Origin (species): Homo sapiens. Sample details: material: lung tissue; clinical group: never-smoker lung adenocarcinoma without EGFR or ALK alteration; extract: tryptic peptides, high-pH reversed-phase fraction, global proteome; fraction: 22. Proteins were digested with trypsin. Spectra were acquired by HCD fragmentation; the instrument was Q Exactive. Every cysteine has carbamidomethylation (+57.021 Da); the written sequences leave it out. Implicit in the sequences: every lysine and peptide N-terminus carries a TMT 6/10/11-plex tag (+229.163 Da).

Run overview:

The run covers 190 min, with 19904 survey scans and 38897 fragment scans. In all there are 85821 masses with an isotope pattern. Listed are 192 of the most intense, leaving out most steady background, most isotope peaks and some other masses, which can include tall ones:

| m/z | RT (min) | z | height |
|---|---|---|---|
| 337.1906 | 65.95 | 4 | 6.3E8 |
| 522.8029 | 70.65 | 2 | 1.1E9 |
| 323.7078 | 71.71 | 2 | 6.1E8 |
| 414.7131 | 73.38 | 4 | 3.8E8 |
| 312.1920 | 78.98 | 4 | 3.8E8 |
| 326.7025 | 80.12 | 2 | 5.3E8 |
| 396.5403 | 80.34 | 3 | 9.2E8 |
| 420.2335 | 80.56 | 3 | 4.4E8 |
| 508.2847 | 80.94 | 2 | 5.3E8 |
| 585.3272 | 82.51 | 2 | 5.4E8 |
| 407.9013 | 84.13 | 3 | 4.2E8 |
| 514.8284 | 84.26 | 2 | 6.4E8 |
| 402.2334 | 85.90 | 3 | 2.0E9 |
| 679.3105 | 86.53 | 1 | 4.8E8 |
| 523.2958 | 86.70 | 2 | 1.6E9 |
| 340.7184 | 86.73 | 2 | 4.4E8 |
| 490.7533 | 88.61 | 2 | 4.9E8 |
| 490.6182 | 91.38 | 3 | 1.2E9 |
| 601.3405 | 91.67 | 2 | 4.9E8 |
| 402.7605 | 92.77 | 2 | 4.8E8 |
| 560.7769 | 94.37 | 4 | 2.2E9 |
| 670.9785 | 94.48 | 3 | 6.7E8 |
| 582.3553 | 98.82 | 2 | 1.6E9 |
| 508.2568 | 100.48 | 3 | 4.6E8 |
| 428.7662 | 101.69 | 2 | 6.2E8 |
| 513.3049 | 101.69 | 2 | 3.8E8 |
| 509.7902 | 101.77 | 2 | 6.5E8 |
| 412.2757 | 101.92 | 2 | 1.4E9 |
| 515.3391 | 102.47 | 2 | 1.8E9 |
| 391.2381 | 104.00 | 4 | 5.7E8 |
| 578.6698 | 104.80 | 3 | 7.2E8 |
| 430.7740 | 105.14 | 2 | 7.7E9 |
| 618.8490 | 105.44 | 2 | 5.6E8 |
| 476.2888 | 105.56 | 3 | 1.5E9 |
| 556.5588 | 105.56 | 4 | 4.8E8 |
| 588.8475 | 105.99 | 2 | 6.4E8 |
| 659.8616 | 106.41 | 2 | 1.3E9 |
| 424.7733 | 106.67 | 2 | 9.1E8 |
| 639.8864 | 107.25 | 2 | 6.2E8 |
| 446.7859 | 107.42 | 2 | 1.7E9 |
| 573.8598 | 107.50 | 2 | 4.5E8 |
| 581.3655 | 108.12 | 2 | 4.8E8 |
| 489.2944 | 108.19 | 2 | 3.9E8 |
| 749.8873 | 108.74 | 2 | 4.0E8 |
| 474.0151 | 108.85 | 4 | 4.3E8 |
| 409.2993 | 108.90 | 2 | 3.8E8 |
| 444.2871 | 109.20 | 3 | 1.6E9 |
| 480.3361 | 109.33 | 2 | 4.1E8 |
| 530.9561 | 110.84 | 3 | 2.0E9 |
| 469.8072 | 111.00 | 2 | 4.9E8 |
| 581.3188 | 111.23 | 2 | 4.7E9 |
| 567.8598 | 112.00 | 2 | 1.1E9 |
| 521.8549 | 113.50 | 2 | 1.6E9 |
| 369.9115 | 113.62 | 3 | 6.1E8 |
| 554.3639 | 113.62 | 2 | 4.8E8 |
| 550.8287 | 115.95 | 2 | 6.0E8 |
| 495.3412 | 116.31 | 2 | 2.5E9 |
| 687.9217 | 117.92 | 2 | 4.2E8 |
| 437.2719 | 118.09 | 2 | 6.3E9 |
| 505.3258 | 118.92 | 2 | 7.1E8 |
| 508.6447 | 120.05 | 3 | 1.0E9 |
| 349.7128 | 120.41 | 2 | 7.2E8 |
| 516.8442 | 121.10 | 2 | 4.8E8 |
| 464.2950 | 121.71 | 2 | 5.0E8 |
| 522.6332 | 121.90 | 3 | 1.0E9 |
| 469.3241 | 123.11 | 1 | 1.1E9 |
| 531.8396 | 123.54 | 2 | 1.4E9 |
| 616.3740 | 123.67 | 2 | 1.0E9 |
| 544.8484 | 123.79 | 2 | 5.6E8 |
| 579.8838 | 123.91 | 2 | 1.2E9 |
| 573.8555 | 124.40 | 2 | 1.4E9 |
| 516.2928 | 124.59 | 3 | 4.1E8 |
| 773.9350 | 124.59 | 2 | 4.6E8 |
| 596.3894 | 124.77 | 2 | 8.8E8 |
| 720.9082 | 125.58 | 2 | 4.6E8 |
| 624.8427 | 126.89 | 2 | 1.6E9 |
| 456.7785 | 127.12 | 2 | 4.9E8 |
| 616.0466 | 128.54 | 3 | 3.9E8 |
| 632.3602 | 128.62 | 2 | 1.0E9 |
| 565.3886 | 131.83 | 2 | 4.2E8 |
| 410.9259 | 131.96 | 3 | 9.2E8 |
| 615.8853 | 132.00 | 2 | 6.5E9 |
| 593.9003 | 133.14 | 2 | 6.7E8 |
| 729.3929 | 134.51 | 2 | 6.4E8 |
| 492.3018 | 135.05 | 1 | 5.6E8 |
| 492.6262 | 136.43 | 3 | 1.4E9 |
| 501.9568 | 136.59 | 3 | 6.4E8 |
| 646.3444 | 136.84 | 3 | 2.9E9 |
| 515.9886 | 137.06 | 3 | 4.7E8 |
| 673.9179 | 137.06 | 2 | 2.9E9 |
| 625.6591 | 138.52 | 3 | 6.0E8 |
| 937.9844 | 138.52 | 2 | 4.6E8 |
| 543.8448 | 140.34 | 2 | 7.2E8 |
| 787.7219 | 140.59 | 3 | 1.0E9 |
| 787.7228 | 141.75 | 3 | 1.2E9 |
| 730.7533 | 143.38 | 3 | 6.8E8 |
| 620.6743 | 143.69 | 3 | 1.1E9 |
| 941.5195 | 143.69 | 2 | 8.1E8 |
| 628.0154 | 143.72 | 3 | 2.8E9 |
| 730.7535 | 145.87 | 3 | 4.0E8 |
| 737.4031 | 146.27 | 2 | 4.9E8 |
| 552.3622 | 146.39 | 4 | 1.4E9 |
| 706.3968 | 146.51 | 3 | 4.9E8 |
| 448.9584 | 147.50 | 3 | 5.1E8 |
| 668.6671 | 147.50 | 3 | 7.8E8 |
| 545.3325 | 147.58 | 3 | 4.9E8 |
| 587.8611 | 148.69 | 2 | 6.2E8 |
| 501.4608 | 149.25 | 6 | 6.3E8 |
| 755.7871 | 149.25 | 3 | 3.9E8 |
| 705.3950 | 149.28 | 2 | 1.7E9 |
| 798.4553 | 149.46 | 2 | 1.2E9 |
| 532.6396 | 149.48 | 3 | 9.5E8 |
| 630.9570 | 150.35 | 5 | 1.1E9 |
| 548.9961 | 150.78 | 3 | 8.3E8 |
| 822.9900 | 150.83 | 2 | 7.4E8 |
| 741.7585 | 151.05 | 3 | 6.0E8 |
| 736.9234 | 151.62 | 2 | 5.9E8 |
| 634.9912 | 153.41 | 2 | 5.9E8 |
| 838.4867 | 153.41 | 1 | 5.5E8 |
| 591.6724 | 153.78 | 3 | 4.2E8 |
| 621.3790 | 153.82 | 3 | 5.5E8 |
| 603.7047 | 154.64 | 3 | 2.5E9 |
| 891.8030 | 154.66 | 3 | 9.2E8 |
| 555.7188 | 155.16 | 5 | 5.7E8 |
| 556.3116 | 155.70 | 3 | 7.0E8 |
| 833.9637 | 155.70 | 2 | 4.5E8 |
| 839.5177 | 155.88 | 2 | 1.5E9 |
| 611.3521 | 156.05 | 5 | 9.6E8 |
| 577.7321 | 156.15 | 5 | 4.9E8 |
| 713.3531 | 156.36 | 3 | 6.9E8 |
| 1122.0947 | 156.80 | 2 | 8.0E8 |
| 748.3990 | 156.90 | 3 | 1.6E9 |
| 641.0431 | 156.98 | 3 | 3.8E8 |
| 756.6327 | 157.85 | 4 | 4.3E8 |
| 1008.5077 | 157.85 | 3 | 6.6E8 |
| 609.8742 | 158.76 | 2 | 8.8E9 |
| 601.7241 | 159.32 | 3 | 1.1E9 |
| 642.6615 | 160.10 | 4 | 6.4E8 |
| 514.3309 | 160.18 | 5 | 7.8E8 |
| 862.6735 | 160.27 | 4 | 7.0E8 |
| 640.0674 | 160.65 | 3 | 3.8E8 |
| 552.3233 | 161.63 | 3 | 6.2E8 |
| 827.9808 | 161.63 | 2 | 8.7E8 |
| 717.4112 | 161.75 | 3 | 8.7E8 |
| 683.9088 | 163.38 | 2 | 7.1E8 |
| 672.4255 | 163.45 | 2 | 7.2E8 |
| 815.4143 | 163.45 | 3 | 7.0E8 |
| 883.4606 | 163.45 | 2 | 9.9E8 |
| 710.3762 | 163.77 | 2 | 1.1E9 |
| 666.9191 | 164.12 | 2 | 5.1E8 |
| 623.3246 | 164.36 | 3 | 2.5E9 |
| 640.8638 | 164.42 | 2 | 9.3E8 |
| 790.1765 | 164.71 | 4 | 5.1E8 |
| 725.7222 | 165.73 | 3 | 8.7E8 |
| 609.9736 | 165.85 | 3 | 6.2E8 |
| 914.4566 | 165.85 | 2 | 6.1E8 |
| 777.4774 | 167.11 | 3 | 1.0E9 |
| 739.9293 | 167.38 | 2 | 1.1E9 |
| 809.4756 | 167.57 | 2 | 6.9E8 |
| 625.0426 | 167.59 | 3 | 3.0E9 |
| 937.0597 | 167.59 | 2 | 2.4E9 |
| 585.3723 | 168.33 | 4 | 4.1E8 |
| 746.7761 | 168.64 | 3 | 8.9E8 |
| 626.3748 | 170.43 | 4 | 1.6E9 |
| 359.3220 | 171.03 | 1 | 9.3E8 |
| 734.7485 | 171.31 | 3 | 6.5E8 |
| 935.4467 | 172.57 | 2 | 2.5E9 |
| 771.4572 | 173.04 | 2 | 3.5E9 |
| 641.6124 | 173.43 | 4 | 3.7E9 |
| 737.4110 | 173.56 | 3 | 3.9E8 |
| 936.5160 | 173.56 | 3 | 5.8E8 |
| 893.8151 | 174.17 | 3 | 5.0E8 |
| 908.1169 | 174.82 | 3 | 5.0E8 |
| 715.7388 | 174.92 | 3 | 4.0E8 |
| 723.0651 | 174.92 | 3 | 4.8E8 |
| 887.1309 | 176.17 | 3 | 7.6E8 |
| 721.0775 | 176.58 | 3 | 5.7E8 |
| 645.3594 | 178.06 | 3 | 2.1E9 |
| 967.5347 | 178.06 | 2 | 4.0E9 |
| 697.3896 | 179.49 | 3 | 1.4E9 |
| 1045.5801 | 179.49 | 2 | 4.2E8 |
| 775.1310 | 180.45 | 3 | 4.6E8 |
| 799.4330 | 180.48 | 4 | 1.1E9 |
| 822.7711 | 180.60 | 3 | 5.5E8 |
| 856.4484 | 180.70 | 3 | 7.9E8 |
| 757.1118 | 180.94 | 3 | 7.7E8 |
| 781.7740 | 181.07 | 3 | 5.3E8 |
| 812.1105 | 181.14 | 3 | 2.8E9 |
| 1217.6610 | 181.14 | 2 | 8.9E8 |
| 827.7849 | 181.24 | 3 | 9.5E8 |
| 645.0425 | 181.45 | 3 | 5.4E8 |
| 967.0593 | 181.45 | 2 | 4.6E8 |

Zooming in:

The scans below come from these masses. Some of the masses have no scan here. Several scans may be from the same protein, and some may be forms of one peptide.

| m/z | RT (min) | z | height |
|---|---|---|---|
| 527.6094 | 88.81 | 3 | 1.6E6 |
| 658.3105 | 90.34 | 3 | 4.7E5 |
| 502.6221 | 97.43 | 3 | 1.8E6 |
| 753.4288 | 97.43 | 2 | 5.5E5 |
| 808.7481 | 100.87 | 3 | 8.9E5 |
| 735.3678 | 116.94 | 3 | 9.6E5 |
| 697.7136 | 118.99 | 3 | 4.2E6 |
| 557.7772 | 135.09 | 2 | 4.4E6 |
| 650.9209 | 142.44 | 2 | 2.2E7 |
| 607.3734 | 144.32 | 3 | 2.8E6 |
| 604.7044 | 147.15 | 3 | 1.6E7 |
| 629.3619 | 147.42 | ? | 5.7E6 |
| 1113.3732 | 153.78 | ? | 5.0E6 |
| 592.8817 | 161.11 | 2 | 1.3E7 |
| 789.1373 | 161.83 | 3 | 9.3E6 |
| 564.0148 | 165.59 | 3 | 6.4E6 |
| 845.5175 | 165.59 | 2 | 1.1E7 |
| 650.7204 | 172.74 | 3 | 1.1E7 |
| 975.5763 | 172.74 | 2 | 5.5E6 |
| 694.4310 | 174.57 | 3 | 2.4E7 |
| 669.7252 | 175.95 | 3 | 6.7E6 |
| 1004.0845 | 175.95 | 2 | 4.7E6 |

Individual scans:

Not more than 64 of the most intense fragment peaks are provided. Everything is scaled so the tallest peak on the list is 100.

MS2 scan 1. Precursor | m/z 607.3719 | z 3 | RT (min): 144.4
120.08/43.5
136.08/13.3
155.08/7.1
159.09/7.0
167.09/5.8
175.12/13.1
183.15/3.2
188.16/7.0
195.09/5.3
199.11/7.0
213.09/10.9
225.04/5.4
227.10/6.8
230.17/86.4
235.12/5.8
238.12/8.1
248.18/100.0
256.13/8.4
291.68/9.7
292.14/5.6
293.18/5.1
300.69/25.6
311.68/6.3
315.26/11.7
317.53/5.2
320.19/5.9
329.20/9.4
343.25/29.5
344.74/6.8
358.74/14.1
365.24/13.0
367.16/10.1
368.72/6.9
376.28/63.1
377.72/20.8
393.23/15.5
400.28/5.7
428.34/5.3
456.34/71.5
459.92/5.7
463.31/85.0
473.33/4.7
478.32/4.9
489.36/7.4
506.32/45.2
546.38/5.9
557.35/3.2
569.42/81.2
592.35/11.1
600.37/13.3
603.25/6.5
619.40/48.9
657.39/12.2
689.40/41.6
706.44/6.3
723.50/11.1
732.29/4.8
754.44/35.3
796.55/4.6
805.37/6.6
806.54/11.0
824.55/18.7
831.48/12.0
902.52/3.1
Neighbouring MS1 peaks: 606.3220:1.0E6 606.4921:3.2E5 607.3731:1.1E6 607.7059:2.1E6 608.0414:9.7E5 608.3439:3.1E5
Ions assigned: internal PG at 155.08, internal GH-CO at 167.09, internal GH at 195.09, internal EP-CO at 199.11, internal EP at 227.10, intact tag at 230.17, internal PGT-H2O at 238.12, internal PGT at 256.13, y3-H2O(2+) at 291.68, internal PGH at 292.14, y3(2+) at 300.69, a1 at 315.26, y4-H2O(2+) at 320.19, y4(2+) at 329.20, b1 at 343.25, y5-H2O(2+) at 368.72, y1 at 376.28, y5(2+) at 377.72, a2 at 428.34, b2 at 456.34, y2 at 463.31, b3 at 569.42, y3 at 600.37, y4 at 657.39, b5 at 723.50, y5 at 754.44, a6 at 796.55, b6-H2O at 806.54, b6 at 824.55
Suggested sequence: ILIPGTLEPGHSK (prob. 0.99)
Source protein: Myeloid cell surface antigen CD33 (CD33, P20138)

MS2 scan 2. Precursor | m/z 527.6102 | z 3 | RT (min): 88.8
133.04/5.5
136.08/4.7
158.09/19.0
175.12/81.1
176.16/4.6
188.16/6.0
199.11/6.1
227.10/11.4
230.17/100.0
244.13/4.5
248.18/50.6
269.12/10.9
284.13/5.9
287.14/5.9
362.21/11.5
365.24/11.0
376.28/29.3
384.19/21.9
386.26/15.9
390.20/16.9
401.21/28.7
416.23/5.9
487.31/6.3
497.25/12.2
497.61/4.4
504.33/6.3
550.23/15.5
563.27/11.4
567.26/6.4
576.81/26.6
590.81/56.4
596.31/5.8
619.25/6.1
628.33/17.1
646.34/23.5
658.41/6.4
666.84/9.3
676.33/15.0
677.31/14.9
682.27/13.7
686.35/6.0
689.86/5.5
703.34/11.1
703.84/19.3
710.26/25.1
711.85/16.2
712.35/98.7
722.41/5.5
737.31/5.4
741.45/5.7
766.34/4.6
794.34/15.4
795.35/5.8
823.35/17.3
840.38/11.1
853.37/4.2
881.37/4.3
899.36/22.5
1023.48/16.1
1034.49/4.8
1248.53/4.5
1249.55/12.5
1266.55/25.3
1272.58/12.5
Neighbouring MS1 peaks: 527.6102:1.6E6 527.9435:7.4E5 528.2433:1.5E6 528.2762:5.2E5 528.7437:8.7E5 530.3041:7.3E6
Ions assigned: Imm-C(cam) at 133.04, y1-NH3 at 158.09, y1 at 175.12, intact tag at 230.17, y2-NH3 at 287.14, a1 at 362.21, y3-NH3 at 384.19, b1 at 390.20, y3 at 401.21, b2 at 550.23, b5(2+) at 590.81, y7(2+) at 596.31, a3 at 682.27, b3 at 710.26, y4-NH3 at 741.45, a4 at 795.35, b4 at 823.35
Suggested sequence: CCCIKPER (prob. 0.98)
Source protein: Palmitoyltransferase ZDHHC7 (ZDHHC7, Q9NXF8)

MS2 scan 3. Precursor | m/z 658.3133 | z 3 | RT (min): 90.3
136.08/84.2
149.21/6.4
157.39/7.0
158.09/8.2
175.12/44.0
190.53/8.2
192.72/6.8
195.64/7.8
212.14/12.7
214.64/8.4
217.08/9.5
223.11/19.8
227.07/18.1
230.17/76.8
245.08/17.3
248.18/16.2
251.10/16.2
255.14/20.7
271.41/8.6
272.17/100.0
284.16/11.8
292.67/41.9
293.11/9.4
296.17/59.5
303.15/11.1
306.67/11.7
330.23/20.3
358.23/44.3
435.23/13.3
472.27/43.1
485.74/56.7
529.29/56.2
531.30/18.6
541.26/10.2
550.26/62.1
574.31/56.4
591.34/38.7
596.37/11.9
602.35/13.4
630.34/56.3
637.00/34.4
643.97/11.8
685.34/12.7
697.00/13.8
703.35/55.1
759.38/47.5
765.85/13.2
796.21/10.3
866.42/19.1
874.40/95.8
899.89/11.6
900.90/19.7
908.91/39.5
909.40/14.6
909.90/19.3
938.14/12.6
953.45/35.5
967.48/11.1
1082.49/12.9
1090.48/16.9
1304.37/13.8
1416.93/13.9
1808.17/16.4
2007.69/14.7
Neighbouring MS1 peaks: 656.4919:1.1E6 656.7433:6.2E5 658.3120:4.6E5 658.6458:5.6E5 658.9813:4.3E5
Ions assigned: Imm-Y at 136.08, y1-NH3 at 158.09, y1 at 175.12, y3(2+) at 214.64, internal ES at 217.08, internal SY-CO at 223.11, internal ED-H2O at 227.07, intact tag at 230.17, internal ED at 245.08, internal SY at 251.10, y2-NH3 at 255.14, y2 at 272.17, internal YE at 293.11, y4(2+) at 296.17, a1 at 330.23, b1 at 358.23, b2 at 472.27, y7(2+) at 485.74, b3 at 529.29, y8-H2O(2+) at 541.26, y8(2+) at 550.26, y4-NH3 at 574.31, y4 at 591.34, a4 at 602.35, b4 at 630.34, y5-NH3 at 703.35, b5 at 759.38, y6-NH3 at 866.42, b6 at 874.40, y7-NH3 at 953.45, y8-NH3 at 1082.49, b8 at 1090.48
Suggested sequence: QNGTEDESYEYRPR (prob. 0.99)
Source protein: Protein furry homolog-like (FRYL, O94915)

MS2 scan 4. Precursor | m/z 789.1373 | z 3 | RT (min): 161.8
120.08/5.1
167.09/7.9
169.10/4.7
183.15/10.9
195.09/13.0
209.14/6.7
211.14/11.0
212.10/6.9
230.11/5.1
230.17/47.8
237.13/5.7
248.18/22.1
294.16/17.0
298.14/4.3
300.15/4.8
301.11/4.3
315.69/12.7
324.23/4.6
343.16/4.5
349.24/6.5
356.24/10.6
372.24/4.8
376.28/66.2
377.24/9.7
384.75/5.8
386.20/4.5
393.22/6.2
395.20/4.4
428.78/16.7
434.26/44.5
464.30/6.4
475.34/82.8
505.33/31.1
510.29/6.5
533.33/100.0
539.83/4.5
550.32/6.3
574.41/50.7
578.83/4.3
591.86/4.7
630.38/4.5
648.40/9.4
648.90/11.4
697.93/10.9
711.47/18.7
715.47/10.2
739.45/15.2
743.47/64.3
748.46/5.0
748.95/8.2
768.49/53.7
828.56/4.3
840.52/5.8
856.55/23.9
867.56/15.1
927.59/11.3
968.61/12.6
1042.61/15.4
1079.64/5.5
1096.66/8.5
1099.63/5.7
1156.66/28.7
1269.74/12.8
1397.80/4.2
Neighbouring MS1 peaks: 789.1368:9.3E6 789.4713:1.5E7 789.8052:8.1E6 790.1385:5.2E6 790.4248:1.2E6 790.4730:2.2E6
Ions assigned: Imm-F at 120.08, internal GH-CO at 167.09, internal PI-CO at 183.15, internal GH at 195.09, internal HV-CO at 209.14, internal PI at 211.14, internal QT-H2O at 212.10, internal QT at 230.11, intact tag at 230.17, internal HV at 237.13, internal VGH at 294.16, internal IAD at 300.15, internal ADGG at 301.11, internal PII at 324.23, internal DGGI at 343.16, a1 at 349.24, y4(2+) at 356.24, y1 at 376.28, b1 at 377.24, y5(2+) at 384.75, internal QTVG at 386.20, internal VGHV at 393.22, internal TVGH at 395.20, b2 at 434.26, y2 at 475.34, a3 at 505.33, internal PIIAD at 510.29, b3 at 533.33, y8-H2O(2+) at 539.83, y3 at 574.41, b4 at 630.38, y4 at 711.47, a5 at 715.47, b5 at 743.47, y5 at 768.49, a6 at 828.56, b6 at 856.55, y6 at 867.56, b7 at 927.59, y7 at 968.61, b8 at 1042.61, y8-NH3 at 1079.64, y8 at 1096.66, b9 at 1099.63, b10 at 1156.66, b11 at 1269.74, b12 at 1397.80
Suggested sequence: FGVPIIADGGIQTVGHVVK (prob. 0.99)
Source protein: Inosine-5'-monophosphate dehydrogenase 1 (IMPDH1, P20839)

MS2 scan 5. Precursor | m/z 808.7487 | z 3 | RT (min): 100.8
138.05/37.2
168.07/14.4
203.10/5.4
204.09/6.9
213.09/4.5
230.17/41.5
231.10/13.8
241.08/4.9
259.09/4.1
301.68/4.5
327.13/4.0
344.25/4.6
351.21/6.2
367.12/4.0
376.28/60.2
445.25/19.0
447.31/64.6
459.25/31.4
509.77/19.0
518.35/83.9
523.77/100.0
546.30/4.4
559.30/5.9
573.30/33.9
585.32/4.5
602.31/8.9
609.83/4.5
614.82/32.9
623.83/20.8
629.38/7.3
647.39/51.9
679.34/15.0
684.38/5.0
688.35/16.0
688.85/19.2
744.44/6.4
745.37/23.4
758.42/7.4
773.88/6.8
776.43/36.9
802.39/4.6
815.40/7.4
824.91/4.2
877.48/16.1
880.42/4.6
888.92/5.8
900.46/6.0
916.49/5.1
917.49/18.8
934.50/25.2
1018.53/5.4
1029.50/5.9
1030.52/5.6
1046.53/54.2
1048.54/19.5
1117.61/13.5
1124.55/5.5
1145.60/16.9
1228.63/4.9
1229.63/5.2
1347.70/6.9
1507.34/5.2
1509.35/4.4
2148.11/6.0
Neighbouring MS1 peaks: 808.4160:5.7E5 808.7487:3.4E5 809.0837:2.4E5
Ions assigned: internal TE-CO at 203.10, internal TE-H2O at 213.09, intact tag at 230.17, internal TE at 231.10, internal EE-H2O at 241.08, internal EE at 259.09, b3(2+) at 301.68, b4(2+) at 351.21, y1 at 376.28, y2 at 447.31, b6(2+) at 459.25, y3 at 518.35, b7(2+) at 523.77, b8(2+) at 573.30, b3-NH3 at 585.32, b9-H2O(2+) at 614.82, b9(2+) at 623.83, y4-H2O at 629.38, y4 at 647.39, b10-H2O(2+) at 679.34, b4-NH3 at 684.38, b10(2+) at 688.35, b10(2+)+i at 688.85, b11(2+) at 745.37, y5-H2O at 758.42, b12(2+) at 773.88, y5 at 776.43, b13-H2O(2+) at 815.40, y6 at 877.48, b14(2+) at 888.92, b6-NH3 at 900.46, y7-H2O at 916.49, b6 at 917.49, y7 at 934.50, a7 at 1018.53, b7-NH3 at 1029.50, b7 at 1046.53, y8 at 1048.54, a8 at 1117.61, b8 at 1145.60, b9-H2O at 1228.63, b9-H2O+i at 1229.63
Suggested sequence: RSEVSEEVTENGTEEAAK selected as M+1 (prob. 0.90)

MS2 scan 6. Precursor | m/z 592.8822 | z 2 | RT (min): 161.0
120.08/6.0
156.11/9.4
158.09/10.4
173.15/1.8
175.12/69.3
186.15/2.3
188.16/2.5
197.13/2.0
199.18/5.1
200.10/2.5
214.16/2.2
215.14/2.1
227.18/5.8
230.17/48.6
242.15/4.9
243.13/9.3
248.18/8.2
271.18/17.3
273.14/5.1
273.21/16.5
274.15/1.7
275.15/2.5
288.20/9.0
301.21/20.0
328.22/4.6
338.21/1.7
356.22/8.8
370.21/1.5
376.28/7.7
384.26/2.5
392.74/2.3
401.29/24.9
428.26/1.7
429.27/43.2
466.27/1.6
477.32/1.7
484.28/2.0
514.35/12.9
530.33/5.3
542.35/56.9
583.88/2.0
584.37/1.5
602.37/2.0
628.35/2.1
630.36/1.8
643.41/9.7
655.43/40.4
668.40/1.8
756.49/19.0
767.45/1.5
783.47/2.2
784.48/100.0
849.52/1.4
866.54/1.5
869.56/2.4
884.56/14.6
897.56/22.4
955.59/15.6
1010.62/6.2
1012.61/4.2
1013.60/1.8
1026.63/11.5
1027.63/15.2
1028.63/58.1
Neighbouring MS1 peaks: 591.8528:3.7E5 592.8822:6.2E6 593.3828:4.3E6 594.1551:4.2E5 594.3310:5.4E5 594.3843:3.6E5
Ions assigned: y1-NH3 at 158.09, y1 at 175.12, internal IL-CO at 199.18, internal QI-CO at 214.16, internal LE-CO at 215.14, internal IL at 227.18, intact tag at 230.17, internal QI at 242.15, internal LE at 243.13, y2-NH3 at 271.18, a1 at 273.21, y2 at 288.20, b1 at 301.21, internal ILE-H2O at 338.21, internal ILE at 356.22, y3-NH3 at 384.26, y3 at 401.29, b2 at 429.27, internal QILE at 484.28, a3 at 514.35, y4 at 530.33, b3 at 542.35, precursor-H2O(2+) at 583.88, precursor-NH3(2+) at 584.37, y5 at 643.41, b4 at 655.43, b5-NH3 at 767.45, b5 at 784.48, y7-H2O at 866.54, a6 at 869.56, y7 at 884.56, b6 at 897.56
Suggested sequence: AQILEILR (prob. 0.50) or AQLLELLR (prob. 0.50)
Source protein: Rho GDP-dissociation inhibitor 3 (ARHGDIG, Q99819) (or a close relative)

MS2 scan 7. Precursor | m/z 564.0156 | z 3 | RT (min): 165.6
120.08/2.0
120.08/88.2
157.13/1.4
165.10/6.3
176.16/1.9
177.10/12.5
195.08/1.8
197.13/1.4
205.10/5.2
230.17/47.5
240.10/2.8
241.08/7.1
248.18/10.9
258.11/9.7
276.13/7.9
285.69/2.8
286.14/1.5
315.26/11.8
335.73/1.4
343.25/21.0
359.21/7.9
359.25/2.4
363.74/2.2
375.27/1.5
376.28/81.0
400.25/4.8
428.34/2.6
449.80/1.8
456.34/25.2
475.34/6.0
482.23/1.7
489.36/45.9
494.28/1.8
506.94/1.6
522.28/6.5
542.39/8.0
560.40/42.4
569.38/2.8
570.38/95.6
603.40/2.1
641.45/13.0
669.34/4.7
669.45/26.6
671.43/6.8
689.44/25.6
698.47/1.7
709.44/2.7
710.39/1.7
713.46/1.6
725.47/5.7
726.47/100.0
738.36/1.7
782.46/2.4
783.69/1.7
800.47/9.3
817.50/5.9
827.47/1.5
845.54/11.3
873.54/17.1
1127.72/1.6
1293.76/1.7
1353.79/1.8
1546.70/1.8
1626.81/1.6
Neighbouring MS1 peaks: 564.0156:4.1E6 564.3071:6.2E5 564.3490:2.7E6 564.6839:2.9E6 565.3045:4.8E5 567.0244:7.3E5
Ions assigned: Imm-F at 120.08, internal GF-CO at 177.10, internal GF at 205.10, intact tag at 230.17, internal QE-H2O at 240.10, internal QE at 258.11, internal FQ at 276.13, a1 at 315.26, b1 at 343.25, y1-NH3 at 359.25, y1 at 376.28, y5-H2O(2+) at 400.25, a2 at 428.34, b2 at 456.34, y2 at 489.36, a3 at 542.39, y3 at 560.40, b3 at 570.38, a4 at 641.45, b4 at 669.45, y4-H2O at 671.43, y4 at 689.44, b5-NH3 at 709.44, b5 at 726.47, y5-NH3 at 800.47, y5 at 817.50, a6 at 845.54, b6 at 873.54
Suggested sequence: LLNVGFQEALK (prob. 0.99)
Source protein: Beta-1,4-galactosyltransferase 1 (B4GALT1, P15291)

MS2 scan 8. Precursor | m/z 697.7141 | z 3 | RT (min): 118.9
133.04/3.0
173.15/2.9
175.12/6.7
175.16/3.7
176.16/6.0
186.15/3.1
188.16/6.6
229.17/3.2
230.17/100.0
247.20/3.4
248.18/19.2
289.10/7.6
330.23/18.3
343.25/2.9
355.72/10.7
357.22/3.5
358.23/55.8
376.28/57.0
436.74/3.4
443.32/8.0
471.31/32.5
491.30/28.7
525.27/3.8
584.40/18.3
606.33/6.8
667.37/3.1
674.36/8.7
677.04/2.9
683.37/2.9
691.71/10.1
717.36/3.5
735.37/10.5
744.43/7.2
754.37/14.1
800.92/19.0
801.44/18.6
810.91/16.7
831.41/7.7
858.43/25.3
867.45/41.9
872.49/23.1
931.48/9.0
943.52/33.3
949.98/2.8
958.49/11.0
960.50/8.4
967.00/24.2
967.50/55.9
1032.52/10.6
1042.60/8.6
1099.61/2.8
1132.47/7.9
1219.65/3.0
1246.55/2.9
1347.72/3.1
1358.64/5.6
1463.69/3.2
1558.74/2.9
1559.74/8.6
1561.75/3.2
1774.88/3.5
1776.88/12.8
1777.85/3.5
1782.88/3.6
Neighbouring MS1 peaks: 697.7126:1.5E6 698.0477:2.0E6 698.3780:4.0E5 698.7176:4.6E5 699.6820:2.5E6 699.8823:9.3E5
Ions assigned: Imm-C(cam) at 133.04, intact tag at 230.17, internal CGA at 289.10, a1 at 330.23, b1 at 358.23, y1 at 376.28, a2 at 443.32, b2 at 471.31, y2 at 491.30, y7(2+) at 525.27, b3 at 584.40, y3 at 606.33, y11(2+) at 674.36, precursor-H2O(3+) at 691.71, y4-H2O at 717.36, y4 at 735.37, b4 at 744.43, y12(2+) at 754.37, b13(2+) at 800.92, b5 at 801.44, y13(2+) at 810.91, b14(2+) at 858.43, y14(2+) at 867.45, b6 at 872.49, b7 at 943.52, y7-NH3 at 1032.52, b8 at 1042.60, b9 at 1099.61, y9 at 1219.65, y11 at 1347.72
Suggested sequence: QLLCGAAVGTREDDK (prob. 0.99)
Source protein: Inosine-5'-monophosphate dehydrogenase 1 (IMPDH1, P20839)

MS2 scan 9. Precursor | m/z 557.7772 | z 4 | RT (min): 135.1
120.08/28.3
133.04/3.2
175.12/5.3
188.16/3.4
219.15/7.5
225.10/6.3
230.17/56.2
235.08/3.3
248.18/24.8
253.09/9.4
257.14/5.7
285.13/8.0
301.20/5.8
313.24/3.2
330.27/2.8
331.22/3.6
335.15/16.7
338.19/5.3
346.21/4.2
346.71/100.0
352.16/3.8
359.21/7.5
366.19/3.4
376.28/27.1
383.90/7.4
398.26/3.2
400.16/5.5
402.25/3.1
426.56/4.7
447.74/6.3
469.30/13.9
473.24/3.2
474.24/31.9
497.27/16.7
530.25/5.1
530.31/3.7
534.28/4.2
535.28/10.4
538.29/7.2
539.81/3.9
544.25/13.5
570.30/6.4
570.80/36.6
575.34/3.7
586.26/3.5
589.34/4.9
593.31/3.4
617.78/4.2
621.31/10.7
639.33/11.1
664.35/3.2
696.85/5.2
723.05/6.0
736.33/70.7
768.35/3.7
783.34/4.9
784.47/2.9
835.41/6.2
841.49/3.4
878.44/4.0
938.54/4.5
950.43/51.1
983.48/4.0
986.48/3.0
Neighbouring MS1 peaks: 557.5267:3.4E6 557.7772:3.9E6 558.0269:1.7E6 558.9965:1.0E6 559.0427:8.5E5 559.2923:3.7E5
Ions assigned: Imm-F at 120.08, Imm-C(cam) at 133.04, internal DH-CO at 225.10, intact tag at 230.17, internal DH at 253.09, internal HF-CO at 257.14, internal HF at 285.13, a1 at 331.22, y3-NH3(2+) at 338.19, y3(2+) at 346.71, internal VDH at 352.16, b1 at 359.21, y1 at 376.28, internal DHF at 400.16, y8(3+) at 426.56, y5(2+) at 447.74, b2 at 474.24, y6(2+) at 497.27, b7(2+) at 544.25, y7(2+) at 570.80, a3 at 593.31, b8(2+) at 617.78, b3 at 621.31, y8(2+) at 639.33, y9(2+) at 696.85, b4 at 736.33, b11(2+) at 768.35, b5 at 835.41, b6 at 950.43
Suggested sequence: EDFDVDHFVSDCRK selected as M+1 (prob. 0.99)
Source protein: Conserved oligomeric Golgi complex subunit 2 (COG2, Q14746)

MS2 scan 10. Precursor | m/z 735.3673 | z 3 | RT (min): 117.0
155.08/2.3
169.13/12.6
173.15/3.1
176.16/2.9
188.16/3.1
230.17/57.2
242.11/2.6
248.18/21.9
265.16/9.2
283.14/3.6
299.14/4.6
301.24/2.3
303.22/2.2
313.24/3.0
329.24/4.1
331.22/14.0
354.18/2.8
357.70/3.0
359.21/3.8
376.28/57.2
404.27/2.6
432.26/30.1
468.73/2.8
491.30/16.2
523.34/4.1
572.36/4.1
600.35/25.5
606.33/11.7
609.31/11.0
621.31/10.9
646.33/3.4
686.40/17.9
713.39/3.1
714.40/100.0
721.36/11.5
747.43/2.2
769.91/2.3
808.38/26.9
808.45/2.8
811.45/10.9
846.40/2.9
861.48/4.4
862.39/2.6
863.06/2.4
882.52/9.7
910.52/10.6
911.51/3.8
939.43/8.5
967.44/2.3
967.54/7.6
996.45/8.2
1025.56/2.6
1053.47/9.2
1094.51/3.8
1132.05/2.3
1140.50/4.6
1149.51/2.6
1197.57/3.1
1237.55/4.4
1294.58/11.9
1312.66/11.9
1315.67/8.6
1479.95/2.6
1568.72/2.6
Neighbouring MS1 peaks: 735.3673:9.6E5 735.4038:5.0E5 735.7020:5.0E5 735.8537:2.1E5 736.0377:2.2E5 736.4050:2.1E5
Ions assigned: internal GP at 155.08, intact tag at 230.17, internal GPS at 242.11, internal PAN at 283.14, internal GPSG at 299.14, a1 at 303.22, b1 at 331.22, y1 at 376.28, a2 at 404.27, b2 at 432.26, y2 at 491.30, a4 at 572.36, b4 at 600.35, y3 at 606.33, a5 at 686.40, b5 at 714.40, y4 at 721.36, y5 at 808.38, b6 at 811.45, a7 at 882.52, b7 at 910.52, y6 at 939.43, b8 at 967.54, y7 at 996.45, y8 at 1053.47, y9 at 1140.50, y10 at 1237.55, y11 at 1294.58
Suggested sequence: TTPANPVGPSGGMSDDDK (prob. 0.99)
Source protein: Conserved oligomeric Golgi complex subunit 2 (COG2, Q14746)

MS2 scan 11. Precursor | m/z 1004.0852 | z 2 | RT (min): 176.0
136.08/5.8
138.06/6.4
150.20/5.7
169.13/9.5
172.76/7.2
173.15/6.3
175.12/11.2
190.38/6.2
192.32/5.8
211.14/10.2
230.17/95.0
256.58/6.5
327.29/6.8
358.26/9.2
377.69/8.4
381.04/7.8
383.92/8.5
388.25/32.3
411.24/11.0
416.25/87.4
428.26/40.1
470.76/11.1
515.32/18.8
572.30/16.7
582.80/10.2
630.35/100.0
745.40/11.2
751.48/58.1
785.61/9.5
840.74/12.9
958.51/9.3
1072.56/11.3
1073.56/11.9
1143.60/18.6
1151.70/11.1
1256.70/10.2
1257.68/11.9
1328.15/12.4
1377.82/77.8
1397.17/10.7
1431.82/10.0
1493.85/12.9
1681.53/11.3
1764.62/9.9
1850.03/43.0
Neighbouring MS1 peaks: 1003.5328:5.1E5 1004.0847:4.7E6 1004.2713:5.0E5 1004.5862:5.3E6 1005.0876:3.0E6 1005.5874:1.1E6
Ions assigned: y1 at 175.12, internal LP at 211.14, intact tag at 230.17, a1 at 388.25, y4-NH3 at 411.24, b1 at 416.25, y4 at 428.26, b2 at 515.32, b3 at 630.35, y7 at 751.48, b7 at 958.51, b8 at 1072.56, b8+i at 1073.56, b9 at 1143.60, b10 at 1256.70, y14 at 1377.82
Suggested sequence: WVDGGLTNALPILPVGR (prob. 0.99)
Source protein: Patatin-like phospholipase domain-containing protein 4 (PNPLA4, P41247)

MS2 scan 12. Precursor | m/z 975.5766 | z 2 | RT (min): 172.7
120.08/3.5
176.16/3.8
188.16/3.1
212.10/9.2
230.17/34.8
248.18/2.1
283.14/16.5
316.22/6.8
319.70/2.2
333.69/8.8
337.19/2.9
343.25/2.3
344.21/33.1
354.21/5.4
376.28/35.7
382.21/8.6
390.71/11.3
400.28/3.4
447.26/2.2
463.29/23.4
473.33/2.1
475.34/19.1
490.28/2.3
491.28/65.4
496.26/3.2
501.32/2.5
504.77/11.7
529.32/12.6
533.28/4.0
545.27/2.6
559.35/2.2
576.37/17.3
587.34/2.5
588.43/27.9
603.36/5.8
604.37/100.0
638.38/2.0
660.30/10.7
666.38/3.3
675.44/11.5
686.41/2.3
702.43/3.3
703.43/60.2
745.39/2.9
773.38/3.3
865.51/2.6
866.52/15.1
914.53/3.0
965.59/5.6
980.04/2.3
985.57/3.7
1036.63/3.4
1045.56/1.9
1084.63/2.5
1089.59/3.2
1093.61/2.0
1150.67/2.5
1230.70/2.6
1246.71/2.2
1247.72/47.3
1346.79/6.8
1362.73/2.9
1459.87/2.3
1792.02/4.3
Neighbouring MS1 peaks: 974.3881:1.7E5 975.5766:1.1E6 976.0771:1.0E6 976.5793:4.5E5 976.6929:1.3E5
Ions assigned: Imm-F at 120.08, internal PN at 212.10, intact tag at 230.17, internal PNA at 283.14, a1 at 316.22, b1 at 344.21, y1 at 376.28, internal VPNA at 382.21, a2 at 463.29, y2 at 475.34, b2 at 491.28, internal PNAVY at 545.27, a3 at 576.37, b3-NH3 at 587.34, y3 at 588.43, b3 at 604.37, internal PNAVYD at 660.30, a4 at 675.44, b4-NH3 at 686.41, b4 at 703.43, y5 at 866.52, b6 at 914.53, y6 at 965.59, b7 at 985.57, y7 at 1036.63, b8 at 1084.63, y8 at 1150.67, y9-NH3 at 1230.70, y10 at 1346.79, b10 at 1362.73, y11 at 1459.87
Suggested sequence: NFLVPNAVYDIVK (prob. 0.99)
Source protein: Erlin-2 (ERLIN2, O94905)

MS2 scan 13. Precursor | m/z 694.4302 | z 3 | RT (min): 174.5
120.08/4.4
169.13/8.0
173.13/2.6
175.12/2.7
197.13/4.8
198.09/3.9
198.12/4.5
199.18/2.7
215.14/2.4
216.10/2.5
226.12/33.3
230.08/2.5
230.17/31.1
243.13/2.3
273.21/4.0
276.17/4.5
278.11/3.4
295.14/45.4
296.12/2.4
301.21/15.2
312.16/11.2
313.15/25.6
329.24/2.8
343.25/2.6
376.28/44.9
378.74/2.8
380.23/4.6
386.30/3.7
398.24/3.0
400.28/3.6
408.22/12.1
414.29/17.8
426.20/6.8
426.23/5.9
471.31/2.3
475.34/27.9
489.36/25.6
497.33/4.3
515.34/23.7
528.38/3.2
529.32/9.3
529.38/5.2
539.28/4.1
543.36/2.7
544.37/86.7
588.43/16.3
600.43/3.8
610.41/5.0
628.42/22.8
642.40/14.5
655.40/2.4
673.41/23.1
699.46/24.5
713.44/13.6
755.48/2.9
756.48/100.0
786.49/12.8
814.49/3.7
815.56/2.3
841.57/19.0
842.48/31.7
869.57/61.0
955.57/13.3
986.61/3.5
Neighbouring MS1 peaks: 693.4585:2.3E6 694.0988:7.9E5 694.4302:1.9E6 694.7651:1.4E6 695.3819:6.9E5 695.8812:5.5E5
Ions assigned: intact tag at 230.17, b1 at 329.24, y1 at 376.28, b2 at 400.28, y2 at 489.36, b3 at 529.32, y3 at 588.43, b4 at 642.40, b5 at 713.44, a6 at 814.49, y5 at 815.56, b6 at 842.48, b7 at 955.57
Suggested sequence: VAELAELPVDNLVIK (prob. 0.90)
Source protein: Spatacsin (SPG11, Q96JI7)

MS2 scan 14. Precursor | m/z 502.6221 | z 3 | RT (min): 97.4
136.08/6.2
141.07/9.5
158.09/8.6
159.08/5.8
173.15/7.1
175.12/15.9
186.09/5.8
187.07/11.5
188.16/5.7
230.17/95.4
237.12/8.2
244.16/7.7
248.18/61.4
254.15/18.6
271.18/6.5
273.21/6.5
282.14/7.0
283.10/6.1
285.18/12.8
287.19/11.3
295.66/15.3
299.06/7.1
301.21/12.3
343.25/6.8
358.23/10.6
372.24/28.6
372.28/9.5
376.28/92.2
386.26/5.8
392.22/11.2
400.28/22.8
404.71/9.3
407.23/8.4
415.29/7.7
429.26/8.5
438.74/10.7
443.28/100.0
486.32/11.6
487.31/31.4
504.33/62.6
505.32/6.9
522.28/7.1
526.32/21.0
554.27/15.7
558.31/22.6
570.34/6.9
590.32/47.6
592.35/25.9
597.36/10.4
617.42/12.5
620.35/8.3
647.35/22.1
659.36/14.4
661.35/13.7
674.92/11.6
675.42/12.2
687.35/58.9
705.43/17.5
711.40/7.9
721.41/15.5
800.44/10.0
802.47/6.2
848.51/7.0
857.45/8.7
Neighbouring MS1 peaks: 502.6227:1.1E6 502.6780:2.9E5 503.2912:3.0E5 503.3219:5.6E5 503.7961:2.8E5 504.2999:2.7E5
Ions assigned: intact tag at 230.17, y2-NH3(2+) at 244.16, a1 at 273.21, b1 at 301.21, b2 at 372.24, y1 at 376.28, a3 at 415.29, b3 at 443.28, y2-H2O at 486.32, y2-NH3 at 487.31, y2 at 504.33, b4-CH4SO at 526.32, b4 at 590.32, b5-CH4SO at 597.36, y3 at 617.42, b5 at 661.35, b6-CH4SO at 711.40
Suggested sequence: AAAM[+15.9949]ANNLQK (prob. 0.99)
Source protein: RNA-binding protein 39 (RBM39, Q14498)

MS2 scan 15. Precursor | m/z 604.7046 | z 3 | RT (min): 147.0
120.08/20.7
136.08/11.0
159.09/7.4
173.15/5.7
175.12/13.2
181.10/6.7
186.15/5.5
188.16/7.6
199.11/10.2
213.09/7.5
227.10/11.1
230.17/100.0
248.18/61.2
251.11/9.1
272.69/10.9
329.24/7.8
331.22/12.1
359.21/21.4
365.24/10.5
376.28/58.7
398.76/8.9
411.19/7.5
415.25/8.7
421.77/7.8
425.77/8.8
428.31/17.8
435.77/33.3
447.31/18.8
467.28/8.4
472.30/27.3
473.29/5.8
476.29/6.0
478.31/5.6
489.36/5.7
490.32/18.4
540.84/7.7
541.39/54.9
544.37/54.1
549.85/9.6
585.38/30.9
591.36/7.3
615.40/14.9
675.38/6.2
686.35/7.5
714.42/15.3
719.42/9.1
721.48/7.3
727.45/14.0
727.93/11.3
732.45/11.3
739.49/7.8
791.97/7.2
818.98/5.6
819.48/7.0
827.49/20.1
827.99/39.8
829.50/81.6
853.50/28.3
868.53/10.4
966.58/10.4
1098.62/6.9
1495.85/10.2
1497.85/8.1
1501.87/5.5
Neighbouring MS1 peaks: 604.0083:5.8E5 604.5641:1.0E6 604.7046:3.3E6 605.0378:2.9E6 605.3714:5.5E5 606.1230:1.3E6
Ions assigned: intact tag at 230.17, a1 at 331.22, b1 at 359.21, y1 at 376.28, y5(2+) at 415.25, b5(2+) at 435.77, b2 at 472.30, y2-NH3 at 473.29, y2 at 490.32, b7(2+) at 540.84, y7(2+) at 549.85, b3 at 585.38, b4 at 714.42, y10(2+) at 727.45, y4 at 732.45, y5 at 829.50, b5-NH3 at 853.50, b6-NH3 at 966.58
Suggested sequence: ELIERIPELNK (prob. 0.99)
Source protein: Transferrin receptor protein 1 (TFRC, P02786)

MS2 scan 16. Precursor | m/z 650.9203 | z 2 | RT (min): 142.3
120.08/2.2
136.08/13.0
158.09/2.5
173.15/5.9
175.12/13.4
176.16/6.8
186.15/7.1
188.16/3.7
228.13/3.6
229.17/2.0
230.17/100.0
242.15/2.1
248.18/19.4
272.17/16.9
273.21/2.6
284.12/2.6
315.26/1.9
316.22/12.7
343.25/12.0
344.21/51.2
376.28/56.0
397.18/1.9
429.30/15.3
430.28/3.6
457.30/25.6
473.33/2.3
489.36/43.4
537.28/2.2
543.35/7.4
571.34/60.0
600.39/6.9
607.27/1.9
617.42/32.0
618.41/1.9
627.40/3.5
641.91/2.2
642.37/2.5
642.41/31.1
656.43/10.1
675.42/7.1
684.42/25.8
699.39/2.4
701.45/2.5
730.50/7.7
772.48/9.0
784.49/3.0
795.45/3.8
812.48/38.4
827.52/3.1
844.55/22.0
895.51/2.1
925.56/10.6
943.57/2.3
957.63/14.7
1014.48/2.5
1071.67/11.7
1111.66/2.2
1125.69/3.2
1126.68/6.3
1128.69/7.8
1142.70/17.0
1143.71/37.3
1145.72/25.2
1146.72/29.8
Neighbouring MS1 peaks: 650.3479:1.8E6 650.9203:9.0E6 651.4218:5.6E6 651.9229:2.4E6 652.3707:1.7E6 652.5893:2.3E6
Ions assigned: internal LN at 228.13, intact tag at 230.17, internal IQ at 242.15, a1 at 316.22, b1 at 344.21, y1 at 376.28, a2 at 429.30, b2 at 457.30, y2 at 489.36, a3 at 543.35, b3 at 571.34, y3-NH3 at 600.39, y3 at 617.42, precursor-H2O(2+) at 641.91, precursor-NH3(2+) at 642.41, a4 at 656.43, b4 at 684.42, y4 at 730.50, a5 at 784.49, b5-NH3 at 795.45, b5 at 812.48, y5-NH3 at 827.52, y5 at 844.55, b6 at 925.56, y6 at 957.63
Suggested sequence: NLNIQLK (prob. 0.99)
Source protein: GPI-anchor transamidase component PIGT (PIGT, Q969N2)
Likely co-fragmented peptide: ISPDGEEGYPGELK (3+, m/z 650.35): b2 at 430.28, b4 at 642.37, y4 at 675.42, b5 at 699.39, y5 at 772.48

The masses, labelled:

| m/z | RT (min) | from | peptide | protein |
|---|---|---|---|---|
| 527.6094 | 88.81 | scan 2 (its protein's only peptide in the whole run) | CCCIKPER | ZDHHC7 (rests on one peptide) |
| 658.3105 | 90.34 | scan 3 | QNGTEDESYEYRPR | FRYL |
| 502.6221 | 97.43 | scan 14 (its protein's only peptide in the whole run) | AAAM[+15.9949]ANNLQK | RBM39 (rests on one peptide) |
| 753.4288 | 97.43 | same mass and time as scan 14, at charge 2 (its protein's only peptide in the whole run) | AAAM[+15.9949]ANNLQK | RBM39 (rests on one peptide) |
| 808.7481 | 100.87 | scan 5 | RSEVSEEVTENGTEEAAK selected as M+1 | - |
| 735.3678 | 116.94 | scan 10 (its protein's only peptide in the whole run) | TTPANPVGPSGGMSDDDK | COG2 (rests on one peptide) |
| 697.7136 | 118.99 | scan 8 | QLLCGAAVGTREDDK | IMPDH1 |
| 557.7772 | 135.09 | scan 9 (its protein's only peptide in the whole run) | EDFDVDHFVSDCRK selected as M+1 | COG2 (rests on one peptide) |
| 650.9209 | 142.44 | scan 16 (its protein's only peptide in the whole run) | NLNIQLK | PIGT (rests on one peptide) |
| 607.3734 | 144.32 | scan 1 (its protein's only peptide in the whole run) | ILIPGTLEPGHSK | CD33 (rests on one peptide) |
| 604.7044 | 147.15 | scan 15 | ELIERIPELNK | TFRC |
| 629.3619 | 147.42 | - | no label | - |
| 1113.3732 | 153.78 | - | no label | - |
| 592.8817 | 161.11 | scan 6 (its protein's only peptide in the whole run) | AQILEILR (I or L uncertain) | ARHGDIG (or a close relative) (rests on one peptide) |
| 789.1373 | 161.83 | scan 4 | FGVPIIADGGIQTVGHVVK | IMPDH1 |
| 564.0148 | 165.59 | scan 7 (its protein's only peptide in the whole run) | LLNVGFQEALK | B4GALT1 (rests on one peptide) |
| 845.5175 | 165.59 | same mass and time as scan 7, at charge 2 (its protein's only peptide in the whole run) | LLNVGFQEALK | B4GALT1 (rests on one peptide) |
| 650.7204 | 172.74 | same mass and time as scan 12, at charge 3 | NFLVPNAVYDIVK | ERLIN2 |
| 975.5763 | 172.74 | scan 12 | NFLVPNAVYDIVK | ERLIN2 |
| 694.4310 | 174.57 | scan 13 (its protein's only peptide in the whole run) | VAELAELPVDNLVIK | SPG11 (rests on one peptide) |
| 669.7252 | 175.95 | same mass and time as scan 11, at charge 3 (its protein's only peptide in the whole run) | WVDGGLTNALPILPVGR | PNPLA4 (rests on one peptide) |
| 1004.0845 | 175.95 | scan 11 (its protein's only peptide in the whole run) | WVDGGLTNALPILPVGR | PNPLA4 (rests on one peptide) |

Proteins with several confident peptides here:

- Scans 4 and 8: 2 peptides of Inosine-5'-monophosphate dehydrogenase 1 (IMPDH1, P20839). These scans cover residues 243-257 and 357-375 of its 514 residues.
- Scans 9 and 10: 2 peptides of Conserved oligomeric Golgi complex subunit 2 (COG2, Q14746). These scans cover residues 25-38 and 673-690 of its 738 residues.